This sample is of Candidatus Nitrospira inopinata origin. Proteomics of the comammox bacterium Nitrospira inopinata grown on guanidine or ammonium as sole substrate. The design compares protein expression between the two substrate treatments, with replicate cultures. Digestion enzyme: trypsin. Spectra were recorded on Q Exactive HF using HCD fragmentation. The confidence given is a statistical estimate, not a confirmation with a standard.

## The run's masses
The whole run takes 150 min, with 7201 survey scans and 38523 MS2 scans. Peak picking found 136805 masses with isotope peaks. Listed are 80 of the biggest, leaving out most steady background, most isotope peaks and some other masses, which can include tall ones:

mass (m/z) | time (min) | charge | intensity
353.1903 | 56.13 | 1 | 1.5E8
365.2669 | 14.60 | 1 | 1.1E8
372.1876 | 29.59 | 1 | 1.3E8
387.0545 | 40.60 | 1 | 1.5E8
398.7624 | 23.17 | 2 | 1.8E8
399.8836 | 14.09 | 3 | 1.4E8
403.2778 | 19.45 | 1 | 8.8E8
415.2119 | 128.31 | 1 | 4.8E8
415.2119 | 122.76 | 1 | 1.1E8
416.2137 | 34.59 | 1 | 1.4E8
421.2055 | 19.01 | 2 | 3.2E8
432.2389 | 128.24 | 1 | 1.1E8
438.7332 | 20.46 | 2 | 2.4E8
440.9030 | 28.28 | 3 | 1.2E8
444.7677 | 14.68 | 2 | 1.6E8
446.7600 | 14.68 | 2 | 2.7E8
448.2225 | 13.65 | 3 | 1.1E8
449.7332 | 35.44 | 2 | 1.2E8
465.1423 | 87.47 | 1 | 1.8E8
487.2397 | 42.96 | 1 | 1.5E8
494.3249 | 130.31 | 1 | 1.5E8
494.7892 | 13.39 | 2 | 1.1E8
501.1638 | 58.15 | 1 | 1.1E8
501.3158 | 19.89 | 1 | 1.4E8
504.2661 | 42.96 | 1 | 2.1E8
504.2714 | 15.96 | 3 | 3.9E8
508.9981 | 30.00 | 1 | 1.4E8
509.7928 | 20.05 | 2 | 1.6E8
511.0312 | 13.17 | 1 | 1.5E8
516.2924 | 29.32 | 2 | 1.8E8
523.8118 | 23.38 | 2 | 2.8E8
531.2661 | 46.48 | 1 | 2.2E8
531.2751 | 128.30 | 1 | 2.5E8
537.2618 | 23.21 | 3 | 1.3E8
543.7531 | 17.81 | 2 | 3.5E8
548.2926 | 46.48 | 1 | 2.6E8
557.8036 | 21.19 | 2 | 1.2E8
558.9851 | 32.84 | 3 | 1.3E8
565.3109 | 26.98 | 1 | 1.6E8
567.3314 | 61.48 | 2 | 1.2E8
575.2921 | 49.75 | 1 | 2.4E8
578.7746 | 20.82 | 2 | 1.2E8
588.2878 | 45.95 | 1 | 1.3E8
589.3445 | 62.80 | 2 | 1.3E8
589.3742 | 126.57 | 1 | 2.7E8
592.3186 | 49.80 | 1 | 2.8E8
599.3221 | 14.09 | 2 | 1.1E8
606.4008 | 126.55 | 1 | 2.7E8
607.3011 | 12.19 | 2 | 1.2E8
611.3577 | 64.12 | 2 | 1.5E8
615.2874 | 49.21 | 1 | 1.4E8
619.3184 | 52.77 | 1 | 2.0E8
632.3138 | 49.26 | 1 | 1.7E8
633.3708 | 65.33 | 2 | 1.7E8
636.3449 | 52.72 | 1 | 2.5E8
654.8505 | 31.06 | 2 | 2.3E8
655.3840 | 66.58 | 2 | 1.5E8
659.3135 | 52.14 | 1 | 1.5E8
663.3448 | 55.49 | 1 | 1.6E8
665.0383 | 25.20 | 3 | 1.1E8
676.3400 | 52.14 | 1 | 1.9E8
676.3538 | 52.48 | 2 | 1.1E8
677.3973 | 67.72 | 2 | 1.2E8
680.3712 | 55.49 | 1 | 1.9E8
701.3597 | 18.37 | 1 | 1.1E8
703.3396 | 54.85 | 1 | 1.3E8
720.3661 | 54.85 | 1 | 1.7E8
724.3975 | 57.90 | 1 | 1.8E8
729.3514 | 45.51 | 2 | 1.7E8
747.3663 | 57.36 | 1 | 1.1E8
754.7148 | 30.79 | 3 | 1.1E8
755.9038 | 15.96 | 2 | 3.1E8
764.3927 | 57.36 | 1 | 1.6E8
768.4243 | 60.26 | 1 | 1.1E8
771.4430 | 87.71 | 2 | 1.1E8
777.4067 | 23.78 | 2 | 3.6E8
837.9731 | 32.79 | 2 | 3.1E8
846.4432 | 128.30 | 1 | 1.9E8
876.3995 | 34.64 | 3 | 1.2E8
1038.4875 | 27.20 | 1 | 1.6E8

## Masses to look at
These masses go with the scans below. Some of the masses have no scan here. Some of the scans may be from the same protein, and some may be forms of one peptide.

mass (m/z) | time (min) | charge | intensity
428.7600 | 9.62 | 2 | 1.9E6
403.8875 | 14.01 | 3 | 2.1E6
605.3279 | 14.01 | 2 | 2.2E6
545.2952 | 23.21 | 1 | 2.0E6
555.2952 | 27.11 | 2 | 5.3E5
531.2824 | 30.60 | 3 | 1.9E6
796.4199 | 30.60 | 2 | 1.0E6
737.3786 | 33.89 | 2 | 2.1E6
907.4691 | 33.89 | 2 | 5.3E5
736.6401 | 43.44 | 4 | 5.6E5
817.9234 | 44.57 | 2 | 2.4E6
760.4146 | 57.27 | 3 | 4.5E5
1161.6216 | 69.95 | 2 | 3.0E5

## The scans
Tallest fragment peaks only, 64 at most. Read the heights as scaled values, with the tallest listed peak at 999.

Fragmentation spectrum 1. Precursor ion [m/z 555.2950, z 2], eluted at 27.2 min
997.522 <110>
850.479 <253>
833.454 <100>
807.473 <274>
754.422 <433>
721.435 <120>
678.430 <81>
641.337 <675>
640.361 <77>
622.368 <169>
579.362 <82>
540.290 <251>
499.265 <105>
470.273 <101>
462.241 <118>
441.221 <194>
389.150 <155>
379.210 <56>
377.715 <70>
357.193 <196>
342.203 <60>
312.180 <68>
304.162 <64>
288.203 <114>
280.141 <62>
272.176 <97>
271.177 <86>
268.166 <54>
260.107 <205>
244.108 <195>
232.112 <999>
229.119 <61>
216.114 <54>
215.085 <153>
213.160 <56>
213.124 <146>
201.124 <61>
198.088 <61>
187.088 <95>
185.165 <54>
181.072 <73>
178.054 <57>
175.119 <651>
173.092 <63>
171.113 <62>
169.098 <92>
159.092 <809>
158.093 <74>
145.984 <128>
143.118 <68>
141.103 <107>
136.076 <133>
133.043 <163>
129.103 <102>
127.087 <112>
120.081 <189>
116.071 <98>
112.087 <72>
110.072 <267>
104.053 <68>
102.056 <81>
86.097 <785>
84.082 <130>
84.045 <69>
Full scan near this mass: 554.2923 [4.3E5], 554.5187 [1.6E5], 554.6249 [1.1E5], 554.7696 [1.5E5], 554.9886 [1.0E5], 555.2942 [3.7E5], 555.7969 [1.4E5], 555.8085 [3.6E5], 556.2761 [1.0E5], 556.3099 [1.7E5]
Labelled peaks: 175.119 y1; 288.203 y2; 622.368 y4; 721.435 y5; 850.479 y6; 260.107 b2; 389.150 b3; 158.093 y1-NH3; 271.177 y2-NH3; 833.454 y6-NH3; 133.043 a1; 232.112 a2; 84.045 immonium E-H2O; 86.097 immonium L/I; 102.056 immonium E; 112.087 immonium R-NH3; 136.076 immonium Y
Assignment: C[Carbamidomethyl]VEVYK[Carbamyl]LR, probability 85%

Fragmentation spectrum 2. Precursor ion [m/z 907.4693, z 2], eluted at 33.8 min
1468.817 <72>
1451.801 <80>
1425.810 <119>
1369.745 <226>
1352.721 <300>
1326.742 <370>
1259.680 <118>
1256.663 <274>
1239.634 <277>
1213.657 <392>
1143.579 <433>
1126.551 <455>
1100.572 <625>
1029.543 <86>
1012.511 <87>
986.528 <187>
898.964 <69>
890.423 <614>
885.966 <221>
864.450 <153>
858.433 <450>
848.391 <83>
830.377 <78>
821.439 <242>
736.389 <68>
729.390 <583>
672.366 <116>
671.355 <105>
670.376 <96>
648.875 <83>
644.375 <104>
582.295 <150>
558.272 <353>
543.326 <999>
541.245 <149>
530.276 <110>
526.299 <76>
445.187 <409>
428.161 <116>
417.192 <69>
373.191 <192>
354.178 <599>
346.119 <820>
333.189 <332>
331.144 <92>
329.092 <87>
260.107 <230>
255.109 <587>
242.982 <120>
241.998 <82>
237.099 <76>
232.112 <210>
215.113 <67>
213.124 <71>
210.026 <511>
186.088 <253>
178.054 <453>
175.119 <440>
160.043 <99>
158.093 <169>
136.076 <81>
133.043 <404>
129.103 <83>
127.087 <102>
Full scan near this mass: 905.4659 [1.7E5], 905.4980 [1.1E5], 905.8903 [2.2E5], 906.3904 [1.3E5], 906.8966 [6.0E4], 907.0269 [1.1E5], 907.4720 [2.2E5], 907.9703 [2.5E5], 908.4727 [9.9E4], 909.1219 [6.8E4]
Labelled peaks: 175.119 y1; 333.189 y3; 543.326 y5; 672.366 y6; 729.390 y7; 858.433 y8; 1029.543 y9; 1143.579 y10; 1256.663 y11; 1369.745 y12; 1468.817 y13; 186.088 b2; 346.119 b3; 445.187 b4; 558.272 b5; 671.355 b6; 526.299 y5-NH3; 1012.511 y9-NH3; 1126.551 y10-NH3; 1239.634 y11-NH3; 1352.721 y12-NH3; 1451.801 y13-NH3; 329.092 b3-NH3; 428.161 b4-NH3; 541.245 b5-NH3; 158.093 a2; 417.192 a4; 530.276 a5; 232.112 C[Carbamidomethyl]V-CO internal; 260.107 C[Carbamidomethyl]V internal; 331.144 AC[Carbamidomethyl]V internal; 373.191 C[Carbamidomethyl]VL internal; 133.043 immonium C(cam)
Assignment: NAC[Carbamidomethyl]VLINK[Carbamyl]EGEPIGTR, probability 80%

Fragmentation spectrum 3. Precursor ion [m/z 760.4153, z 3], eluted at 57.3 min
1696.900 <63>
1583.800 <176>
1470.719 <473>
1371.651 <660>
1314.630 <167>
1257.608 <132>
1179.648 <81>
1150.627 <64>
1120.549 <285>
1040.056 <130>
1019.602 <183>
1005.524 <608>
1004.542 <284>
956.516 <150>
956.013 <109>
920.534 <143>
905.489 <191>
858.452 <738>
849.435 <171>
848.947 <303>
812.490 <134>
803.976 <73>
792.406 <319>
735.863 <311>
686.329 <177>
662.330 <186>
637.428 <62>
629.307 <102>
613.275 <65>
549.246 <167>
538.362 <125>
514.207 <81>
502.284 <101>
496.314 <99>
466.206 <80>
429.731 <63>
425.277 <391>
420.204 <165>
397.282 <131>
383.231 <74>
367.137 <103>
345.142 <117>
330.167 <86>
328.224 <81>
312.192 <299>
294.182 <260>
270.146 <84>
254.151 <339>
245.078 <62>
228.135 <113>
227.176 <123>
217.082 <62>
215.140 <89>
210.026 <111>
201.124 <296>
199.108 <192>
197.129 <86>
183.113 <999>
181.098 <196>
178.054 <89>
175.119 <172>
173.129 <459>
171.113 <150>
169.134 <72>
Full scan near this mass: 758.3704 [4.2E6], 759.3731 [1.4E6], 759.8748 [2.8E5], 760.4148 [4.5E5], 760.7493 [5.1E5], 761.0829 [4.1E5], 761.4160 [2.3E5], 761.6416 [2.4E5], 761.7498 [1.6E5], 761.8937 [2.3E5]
Labelled peaks: 175.119 y1; 420.204 y3; 549.246 y4; 662.330 y5; 858.452 y7; 429.731 y7²⁺; 1005.524 y8; 1120.549 y9; 1257.608 y10; 629.307 y10²⁺; 1314.630 y11; 1371.651 y12; 686.329 y12²⁺; 1470.719 y13; 735.863 y13²⁺; 1583.800 y14; 792.406 y14²⁺; 1696.900 y15; 848.947 y15²⁺; 905.489 y16²⁺; 956.013 y17²⁺; 1004.542 y18²⁺; 1040.056 y19²⁺; 201.124 b2; 183.113 b2-H2O; 254.151 b3-H2O; 173.129 a2; 169.134 PV-CO internal; 171.113 PT-CO internal; 181.098 PT-H2O internal; 197.129 PV internal; 199.108 PT internal; 215.140 TL internal; 227.176 LL internal; 270.146 TAP internal; 294.182 PTL-H2O internal; 312.192 PTL internal; 328.224 TLL internal; 367.137 GGHD internal; 383.231 APTL internal; 425.277 PTLL internal; 538.362 PTLLI internal; 637.428 PTLLIV internal; 956.516 y17²⁺ iso1
Assignment: VTAPTLLIVGGHDFPVIEMNR, probability 99%

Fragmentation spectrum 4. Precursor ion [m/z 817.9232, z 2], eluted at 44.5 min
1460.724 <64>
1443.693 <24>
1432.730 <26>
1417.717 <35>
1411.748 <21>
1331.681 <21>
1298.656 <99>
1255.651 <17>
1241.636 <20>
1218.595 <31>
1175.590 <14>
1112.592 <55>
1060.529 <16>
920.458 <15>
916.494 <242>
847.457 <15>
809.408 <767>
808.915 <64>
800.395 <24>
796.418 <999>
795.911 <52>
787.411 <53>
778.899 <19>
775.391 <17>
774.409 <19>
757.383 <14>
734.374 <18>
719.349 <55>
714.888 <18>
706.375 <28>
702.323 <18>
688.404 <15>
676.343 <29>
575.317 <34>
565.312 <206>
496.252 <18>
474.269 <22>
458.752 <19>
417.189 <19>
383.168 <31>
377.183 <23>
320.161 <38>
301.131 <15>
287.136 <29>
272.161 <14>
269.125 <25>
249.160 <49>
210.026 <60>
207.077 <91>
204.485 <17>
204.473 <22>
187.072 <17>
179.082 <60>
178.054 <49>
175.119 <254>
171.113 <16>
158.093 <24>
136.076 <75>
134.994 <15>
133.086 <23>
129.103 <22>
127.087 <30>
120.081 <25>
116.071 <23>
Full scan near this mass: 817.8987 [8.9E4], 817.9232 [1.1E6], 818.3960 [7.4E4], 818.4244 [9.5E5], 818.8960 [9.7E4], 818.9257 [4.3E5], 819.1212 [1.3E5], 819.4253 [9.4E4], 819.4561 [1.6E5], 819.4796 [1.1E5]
Labelled peaks: 175.119 y1; 474.269 y4; 575.317 y5; 688.404 y6; 916.494 y8; 458.752 y8²⁺; 565.312 y10²⁺; 714.888 y13²⁺; 207.077 b1; 320.161 b2; 377.183 b3; 719.349 b6; 1060.529 b9; 1218.595 b11; 1331.681 b12; 1460.724 b13; 158.093 y1-NH3; 287.136 y2-NH3; 1112.592 y10-NH3; 1241.636 y11-NH3; 1298.656 y12-NH3; 1411.748 y13-NH3; 706.375 y13-NH3²⁺; 702.323 b6-NH3; 1443.693 b13-NH3; 179.082 a1; 1432.730 a13; 808.915 precursor-H2O²⁺; 809.408 precursor-NH3²⁺; 171.113 IG internal; 187.072 GE internal; 272.161 ITG internal; 136.076 immonium Y
Assignment: [Carbamyl]-YIGEGRPMITGLER, probability 90%

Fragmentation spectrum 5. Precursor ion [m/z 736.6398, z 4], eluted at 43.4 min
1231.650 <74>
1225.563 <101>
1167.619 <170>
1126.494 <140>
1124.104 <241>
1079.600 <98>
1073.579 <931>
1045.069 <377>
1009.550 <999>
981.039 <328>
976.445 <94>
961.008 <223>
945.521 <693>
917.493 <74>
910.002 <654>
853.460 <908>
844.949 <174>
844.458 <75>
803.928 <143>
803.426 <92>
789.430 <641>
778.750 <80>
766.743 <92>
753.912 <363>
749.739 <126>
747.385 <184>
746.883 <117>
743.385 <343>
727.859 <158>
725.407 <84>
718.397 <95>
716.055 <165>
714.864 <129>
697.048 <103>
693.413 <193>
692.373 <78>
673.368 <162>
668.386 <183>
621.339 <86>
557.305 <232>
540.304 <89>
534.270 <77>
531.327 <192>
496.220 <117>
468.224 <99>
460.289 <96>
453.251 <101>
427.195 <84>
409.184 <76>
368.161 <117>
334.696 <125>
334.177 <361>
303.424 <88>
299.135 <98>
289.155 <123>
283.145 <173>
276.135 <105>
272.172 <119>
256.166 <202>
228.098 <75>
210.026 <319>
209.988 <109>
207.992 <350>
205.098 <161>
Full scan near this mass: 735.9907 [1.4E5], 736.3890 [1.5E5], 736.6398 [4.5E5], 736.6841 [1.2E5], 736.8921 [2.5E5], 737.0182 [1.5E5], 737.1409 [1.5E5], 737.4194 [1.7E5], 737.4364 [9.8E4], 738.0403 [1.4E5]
Labelled peaks: 460.289 y4; 531.327 y5; 668.386 y6; 334.696 y6²⁺; 1079.600 y10; 540.304 y10²⁺; 718.397 y13²⁺; 753.912 y14²⁺; 789.430 y15²⁺; 853.460 y16²⁺; 910.002 y17²⁺; 945.521 y18²⁺; 981.039 y19²⁺; 1009.550 y20²⁺; 673.368 y20³⁺; 1045.069 y21²⁺; 697.048 y21³⁺; 1073.579 y22²⁺; 716.055 y22³⁺; 1124.104 y23²⁺; 749.739 y23³⁺; 1167.619 y24²⁺; 778.750 y24³⁺; 1231.650 y26²⁺; 334.177 b3; 844.458 y16-H2O²⁺; 844.949 y16-NH3²⁺; 205.098 FG internal; 256.166 AAL internal; 276.135 FGA internal; 299.135 PSN internal; 368.161 GYF internal
Assignment: IGYFGASTGAGAALQAAAREPSNIHAVVSR picked at isotope +1, probability 99%

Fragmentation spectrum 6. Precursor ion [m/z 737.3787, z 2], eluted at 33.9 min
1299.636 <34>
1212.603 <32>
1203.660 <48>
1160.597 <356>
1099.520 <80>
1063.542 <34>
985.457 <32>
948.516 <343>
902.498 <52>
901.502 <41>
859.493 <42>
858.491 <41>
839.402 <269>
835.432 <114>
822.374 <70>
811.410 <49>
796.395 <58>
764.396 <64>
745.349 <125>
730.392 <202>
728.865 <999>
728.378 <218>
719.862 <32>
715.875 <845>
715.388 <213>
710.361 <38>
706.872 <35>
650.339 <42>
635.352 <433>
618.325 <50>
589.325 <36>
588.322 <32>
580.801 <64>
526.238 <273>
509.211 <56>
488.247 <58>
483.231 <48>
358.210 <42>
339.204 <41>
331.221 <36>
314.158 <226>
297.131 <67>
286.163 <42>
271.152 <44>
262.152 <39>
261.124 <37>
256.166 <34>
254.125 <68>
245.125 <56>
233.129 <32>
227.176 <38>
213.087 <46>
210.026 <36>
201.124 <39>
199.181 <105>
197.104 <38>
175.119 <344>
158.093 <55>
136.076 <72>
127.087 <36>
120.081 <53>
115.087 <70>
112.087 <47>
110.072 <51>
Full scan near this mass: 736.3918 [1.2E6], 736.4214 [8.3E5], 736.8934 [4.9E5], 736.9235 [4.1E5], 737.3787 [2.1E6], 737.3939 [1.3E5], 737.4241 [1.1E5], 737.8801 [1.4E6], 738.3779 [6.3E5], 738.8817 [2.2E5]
Labelled peaks: 175.119 y1; 262.152 y2; 635.352 y5; 764.396 y6; 835.432 y7; 948.516 y8; 1063.542 y9; 1160.597 y10; 580.801 y10²⁺; 314.158 b3; 526.238 b5; 710.361 b7; 839.402 b8; 1099.520 b10; 1212.603 b11; 1299.636 b12; 158.093 y1-NH3; 245.125 y2-NH3; 358.210 y3-NH3; 618.325 y5-NH3; 650.339 y11-NH3²⁺; 297.131 b3-NH3; 509.211 b5-NH3; 822.374 b8-NH3; 286.163 a3; 811.410 a8; 728.378 precursor-H2O²⁺; 728.865 precursor-NH3²⁺; 201.124 LS internal; 213.087 PD internal; 233.129 PY-CO internal; 261.124 PY internal; 112.087 immonium R-NH3; 136.076 immonium Y
Assignment: [Carbamyl]-GGRPDLAEPYLSR, probability 85%

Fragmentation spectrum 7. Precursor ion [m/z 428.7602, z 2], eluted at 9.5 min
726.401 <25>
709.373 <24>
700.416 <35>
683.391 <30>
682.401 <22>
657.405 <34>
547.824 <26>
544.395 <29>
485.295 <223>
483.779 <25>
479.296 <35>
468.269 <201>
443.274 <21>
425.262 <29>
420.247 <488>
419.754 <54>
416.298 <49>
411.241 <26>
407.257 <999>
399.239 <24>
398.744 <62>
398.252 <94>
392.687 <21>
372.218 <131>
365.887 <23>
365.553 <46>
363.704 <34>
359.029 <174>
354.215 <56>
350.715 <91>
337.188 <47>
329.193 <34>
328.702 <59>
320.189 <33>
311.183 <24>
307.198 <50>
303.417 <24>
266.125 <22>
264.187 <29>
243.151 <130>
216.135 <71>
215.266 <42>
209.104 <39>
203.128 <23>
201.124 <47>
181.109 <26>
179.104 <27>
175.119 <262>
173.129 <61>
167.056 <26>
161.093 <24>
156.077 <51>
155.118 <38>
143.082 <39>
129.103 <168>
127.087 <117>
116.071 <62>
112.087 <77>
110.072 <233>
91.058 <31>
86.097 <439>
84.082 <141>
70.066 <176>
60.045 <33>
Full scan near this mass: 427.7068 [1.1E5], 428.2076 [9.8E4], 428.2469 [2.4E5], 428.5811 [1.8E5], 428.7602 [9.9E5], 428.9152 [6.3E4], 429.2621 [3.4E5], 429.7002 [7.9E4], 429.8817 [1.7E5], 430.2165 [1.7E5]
Labelled peaks: 175.119 y1; 485.295 y4; 243.151 y4²⁺; 307.198 y5²⁺; 700.416 y6; 350.715 y6²⁺; 682.401 b6; 468.269 y4-NH3; 683.391 y6-NH3; 354.215 b3-H2O; 129.103 a1; 216.135 a2; 419.754 precursor-H2O²⁺; 420.247 precursor-NH3²⁺; 311.183 PGR internal; 60.045 immonium S; 70.066 immonium P; 84.082 immonium K-NH3; 86.097 immonium L/I; 112.087 immonium R-NH3
Assignment: [Carbamyl]-ISKPGRR, probability 60%; or ISK[Carbamyl]PGRR, probability 30%
Localization is not certain.

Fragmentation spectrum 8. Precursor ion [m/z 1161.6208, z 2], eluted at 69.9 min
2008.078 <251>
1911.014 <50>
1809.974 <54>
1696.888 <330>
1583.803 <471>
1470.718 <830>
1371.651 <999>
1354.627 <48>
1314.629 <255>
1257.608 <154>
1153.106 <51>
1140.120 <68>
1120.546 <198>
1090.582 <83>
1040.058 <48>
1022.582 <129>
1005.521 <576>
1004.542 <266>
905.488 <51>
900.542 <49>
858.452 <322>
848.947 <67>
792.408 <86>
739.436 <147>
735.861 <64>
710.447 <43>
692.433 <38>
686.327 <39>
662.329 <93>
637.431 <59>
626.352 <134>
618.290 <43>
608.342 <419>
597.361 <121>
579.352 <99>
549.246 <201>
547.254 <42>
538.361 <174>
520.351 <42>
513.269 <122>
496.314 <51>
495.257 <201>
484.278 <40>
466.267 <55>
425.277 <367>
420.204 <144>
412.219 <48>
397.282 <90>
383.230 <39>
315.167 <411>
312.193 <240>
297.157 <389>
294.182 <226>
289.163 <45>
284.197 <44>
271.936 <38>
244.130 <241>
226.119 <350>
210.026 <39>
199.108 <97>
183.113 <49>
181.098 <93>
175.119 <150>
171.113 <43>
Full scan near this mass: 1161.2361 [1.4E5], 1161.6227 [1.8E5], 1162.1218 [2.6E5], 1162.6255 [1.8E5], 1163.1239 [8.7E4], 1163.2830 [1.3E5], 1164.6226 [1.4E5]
Compared with scan 3, this peptide measures about 43.00 Da heavier. The peaks in common include scan 3's y13²⁺, y14, y14²⁺, y15, y15²⁺, y16²⁺, y18²⁺ and y19²⁺. Shifted by that mass: scan 3's b2 to 244.130.
Labelled peaks: 175.119 y1; 289.163 y2; 420.204 y3; 549.246 y4; 662.329 y5; 858.452 y7; 1005.521 y8; 1120.546 y9; 1257.608 y10; 1314.629 y11; 1371.651 y12; 686.327 y12²⁺; 1470.718 y13; 735.861 y13²⁺; 1583.803 y14; 792.408 y14²⁺; 1696.888 y15; 848.947 y15²⁺; 1809.974 y16; 905.488 y16²⁺; 1911.014 y17; 2008.078 y18; 1004.542 y18²⁺; 1040.058 y19²⁺; 1090.582 y20²⁺; 244.130 b2; 315.167 b3; 412.219 b4; 513.269 b5; 626.352 b6; 739.436 b7; 1354.627 y12-NH3; 226.119 b2-H2O; 297.157 b3-H2O; 495.257 b5-H2O; 608.342 b6-H2O; 1153.106 precursor-NH3²⁺; 171.113 PT-CO internal; 181.098 PT-H2O internal; 199.108 PT internal; 294.182 PTL-H2O internal; 312.193 PTL internal; 383.230 APTL internal; 425.277 PTLL internal; 538.361 PTLLI internal; 637.431 PTLLIV internal
Assignment: [Carbamyl]-VTAPTLLIVGGHDFPVIEMNR, probability 90%

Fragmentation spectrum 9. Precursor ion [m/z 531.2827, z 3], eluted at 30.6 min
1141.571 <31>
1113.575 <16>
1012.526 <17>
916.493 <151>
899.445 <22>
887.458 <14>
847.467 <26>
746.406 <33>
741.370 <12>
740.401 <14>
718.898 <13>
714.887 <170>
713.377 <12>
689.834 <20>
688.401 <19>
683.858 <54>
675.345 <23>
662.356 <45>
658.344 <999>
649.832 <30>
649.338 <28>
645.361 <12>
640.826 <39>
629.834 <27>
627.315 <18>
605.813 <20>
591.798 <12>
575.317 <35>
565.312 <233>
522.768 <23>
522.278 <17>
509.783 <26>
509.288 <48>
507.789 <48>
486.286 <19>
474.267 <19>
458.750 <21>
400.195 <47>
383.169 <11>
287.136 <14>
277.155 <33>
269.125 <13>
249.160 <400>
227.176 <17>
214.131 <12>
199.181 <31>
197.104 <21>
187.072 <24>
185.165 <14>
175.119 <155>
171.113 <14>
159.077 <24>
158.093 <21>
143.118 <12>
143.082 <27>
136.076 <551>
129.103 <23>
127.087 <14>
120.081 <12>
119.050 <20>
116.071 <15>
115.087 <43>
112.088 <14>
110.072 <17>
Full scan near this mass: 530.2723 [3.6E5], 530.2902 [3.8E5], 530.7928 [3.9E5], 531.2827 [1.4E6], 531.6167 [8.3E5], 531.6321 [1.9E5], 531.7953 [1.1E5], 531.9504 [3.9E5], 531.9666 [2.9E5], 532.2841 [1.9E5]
Compared with scan 4, this peptide measures about 43.01 Da lighter. Recurring here: that scan's y1, y4, y5, y6, y8, y8²⁺, y10²⁺ and y13²⁺. Shifted by that mass: that scan's b2 to 277.155.
Labelled peaks: 175.119 y1; 474.267 y4; 575.317 y5; 688.401 y6; 916.493 y8; 458.750 y8²⁺; 565.312 y10²⁺; 629.834 y11²⁺; 658.344 y12²⁺; 714.887 y13²⁺; 277.155 b2; 158.093 y1-NH3; 287.136 y2-NH3; 649.338 y12-H2O²⁺; 649.832 y12-NH3²⁺; 249.160 a2; 143.118 IG-CO internal; 159.077 TG internal; 171.113 IG internal; 187.072 GE internal; 214.131 GR internal; 400.195 GEGR internal; 112.088 immonium R-NH3; 136.076 immonium Y
Assignment: YIGEGRPMITGLER, probability 99%

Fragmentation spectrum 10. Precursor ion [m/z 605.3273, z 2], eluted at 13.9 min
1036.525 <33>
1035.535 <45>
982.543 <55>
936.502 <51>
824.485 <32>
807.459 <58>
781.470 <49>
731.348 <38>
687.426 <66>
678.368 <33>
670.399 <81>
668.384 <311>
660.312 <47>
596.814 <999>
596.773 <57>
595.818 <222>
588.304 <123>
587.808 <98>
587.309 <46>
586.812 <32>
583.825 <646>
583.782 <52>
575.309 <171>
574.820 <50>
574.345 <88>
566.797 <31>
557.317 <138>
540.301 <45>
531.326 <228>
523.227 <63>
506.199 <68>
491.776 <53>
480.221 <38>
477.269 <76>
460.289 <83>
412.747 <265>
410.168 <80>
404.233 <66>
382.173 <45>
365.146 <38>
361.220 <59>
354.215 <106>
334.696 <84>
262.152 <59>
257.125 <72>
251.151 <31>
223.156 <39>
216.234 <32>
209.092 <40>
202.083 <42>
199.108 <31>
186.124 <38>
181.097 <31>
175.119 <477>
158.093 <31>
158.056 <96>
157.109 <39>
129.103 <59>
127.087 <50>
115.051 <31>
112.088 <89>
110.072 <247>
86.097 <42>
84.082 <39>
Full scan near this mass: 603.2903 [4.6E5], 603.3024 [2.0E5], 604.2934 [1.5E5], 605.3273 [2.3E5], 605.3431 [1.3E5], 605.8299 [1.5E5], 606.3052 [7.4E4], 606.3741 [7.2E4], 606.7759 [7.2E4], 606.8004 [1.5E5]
Labelled peaks: 175.119 y1; 262.152 y2; 361.220 y3; 460.289 y4; 531.326 y5; 668.384 y6; 334.696 y6²⁺; 781.470 y7; 982.543 y9; 491.776 y9²⁺; 540.301 y10²⁺; 157.109 y1-H2O; 158.093 y1-NH3; 209.092 b2-H2O; 410.168 b4-H2O; 660.312 b6-H2O; 731.348 b7-H2O; 199.108 a2; 595.818 precursor-H2O²⁺; 86.097 immonium L/I; 110.072 immonium H; 112.088 immonium R-NH3
Assignment: EPSNIHAVVSR picked at isotope +1, probability 99%

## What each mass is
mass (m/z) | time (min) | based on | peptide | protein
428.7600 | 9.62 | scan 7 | [Carbamyl]-ISKPGRR (site uncertain) | rpsH
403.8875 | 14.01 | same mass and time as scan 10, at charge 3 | EPSNIHAVVSR picked at isotope +1 | Dienelactone hydrolase domain-containing protein (A0A0S4KMD8)
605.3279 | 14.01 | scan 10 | EPSNIHAVVSR picked at isotope +1 | Dienelactone hydrolase domain-containing protein (A0A0S4KMD8)
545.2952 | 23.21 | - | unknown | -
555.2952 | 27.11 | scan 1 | C[Carbamidomethyl]VEVYK[Carbamyl]LR | Uncharacterized protein (A0A0S4L053)
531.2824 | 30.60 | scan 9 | YIGEGRPMITGLER | rpsH
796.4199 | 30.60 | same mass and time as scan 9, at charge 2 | YIGEGRPMITGLER | rpsH
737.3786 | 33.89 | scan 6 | [Carbamyl]-GGRPDLAEPYLSR | Dienelactone hydrolase domain-containing protein (A0A0S4KMD8)
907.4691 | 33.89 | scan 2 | NAC[Carbamidomethyl]VLINK[Carbamyl]EGEPIGTR (uncertain) | rplN, if the peptide is right
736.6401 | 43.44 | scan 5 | IGYFGASTGAGAALQAAAREPSNIHAVVSR picked at isotope +1 | Dienelactone hydrolase domain-containing protein (A0A0S4KMD8)
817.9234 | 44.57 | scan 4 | [Carbamyl]-YIGEGRPMITGLER | rpsH
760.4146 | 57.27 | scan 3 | VTAPTLLIVGGHDFPVIEMNR | Dienelactone hydrolase domain-containing protein (A0A0S4KMD8)
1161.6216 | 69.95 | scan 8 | [Carbamyl]-VTAPTLLIVGGHDFPVIEMNR | Dienelactone hydrolase domain-containing protein (A0A0S4KMD8)

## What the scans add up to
- Scans 3, 5, 6, 8 and 10: 4 peptides of Dienelactone hydrolase domain-containing protein (NITINOP_0551, A0A0S4KMD8, Candidatus Nitrospira). These scans cover residues 106-169 of its 217 residues.
- Scans 4, 7 and 9: 2 peptides of Small ribosomal subunit protein uS8 (rpsH, A0A0S4KTV3, Candidatus Nitrospira). These scans cover residues 65-85 of its 131 residues.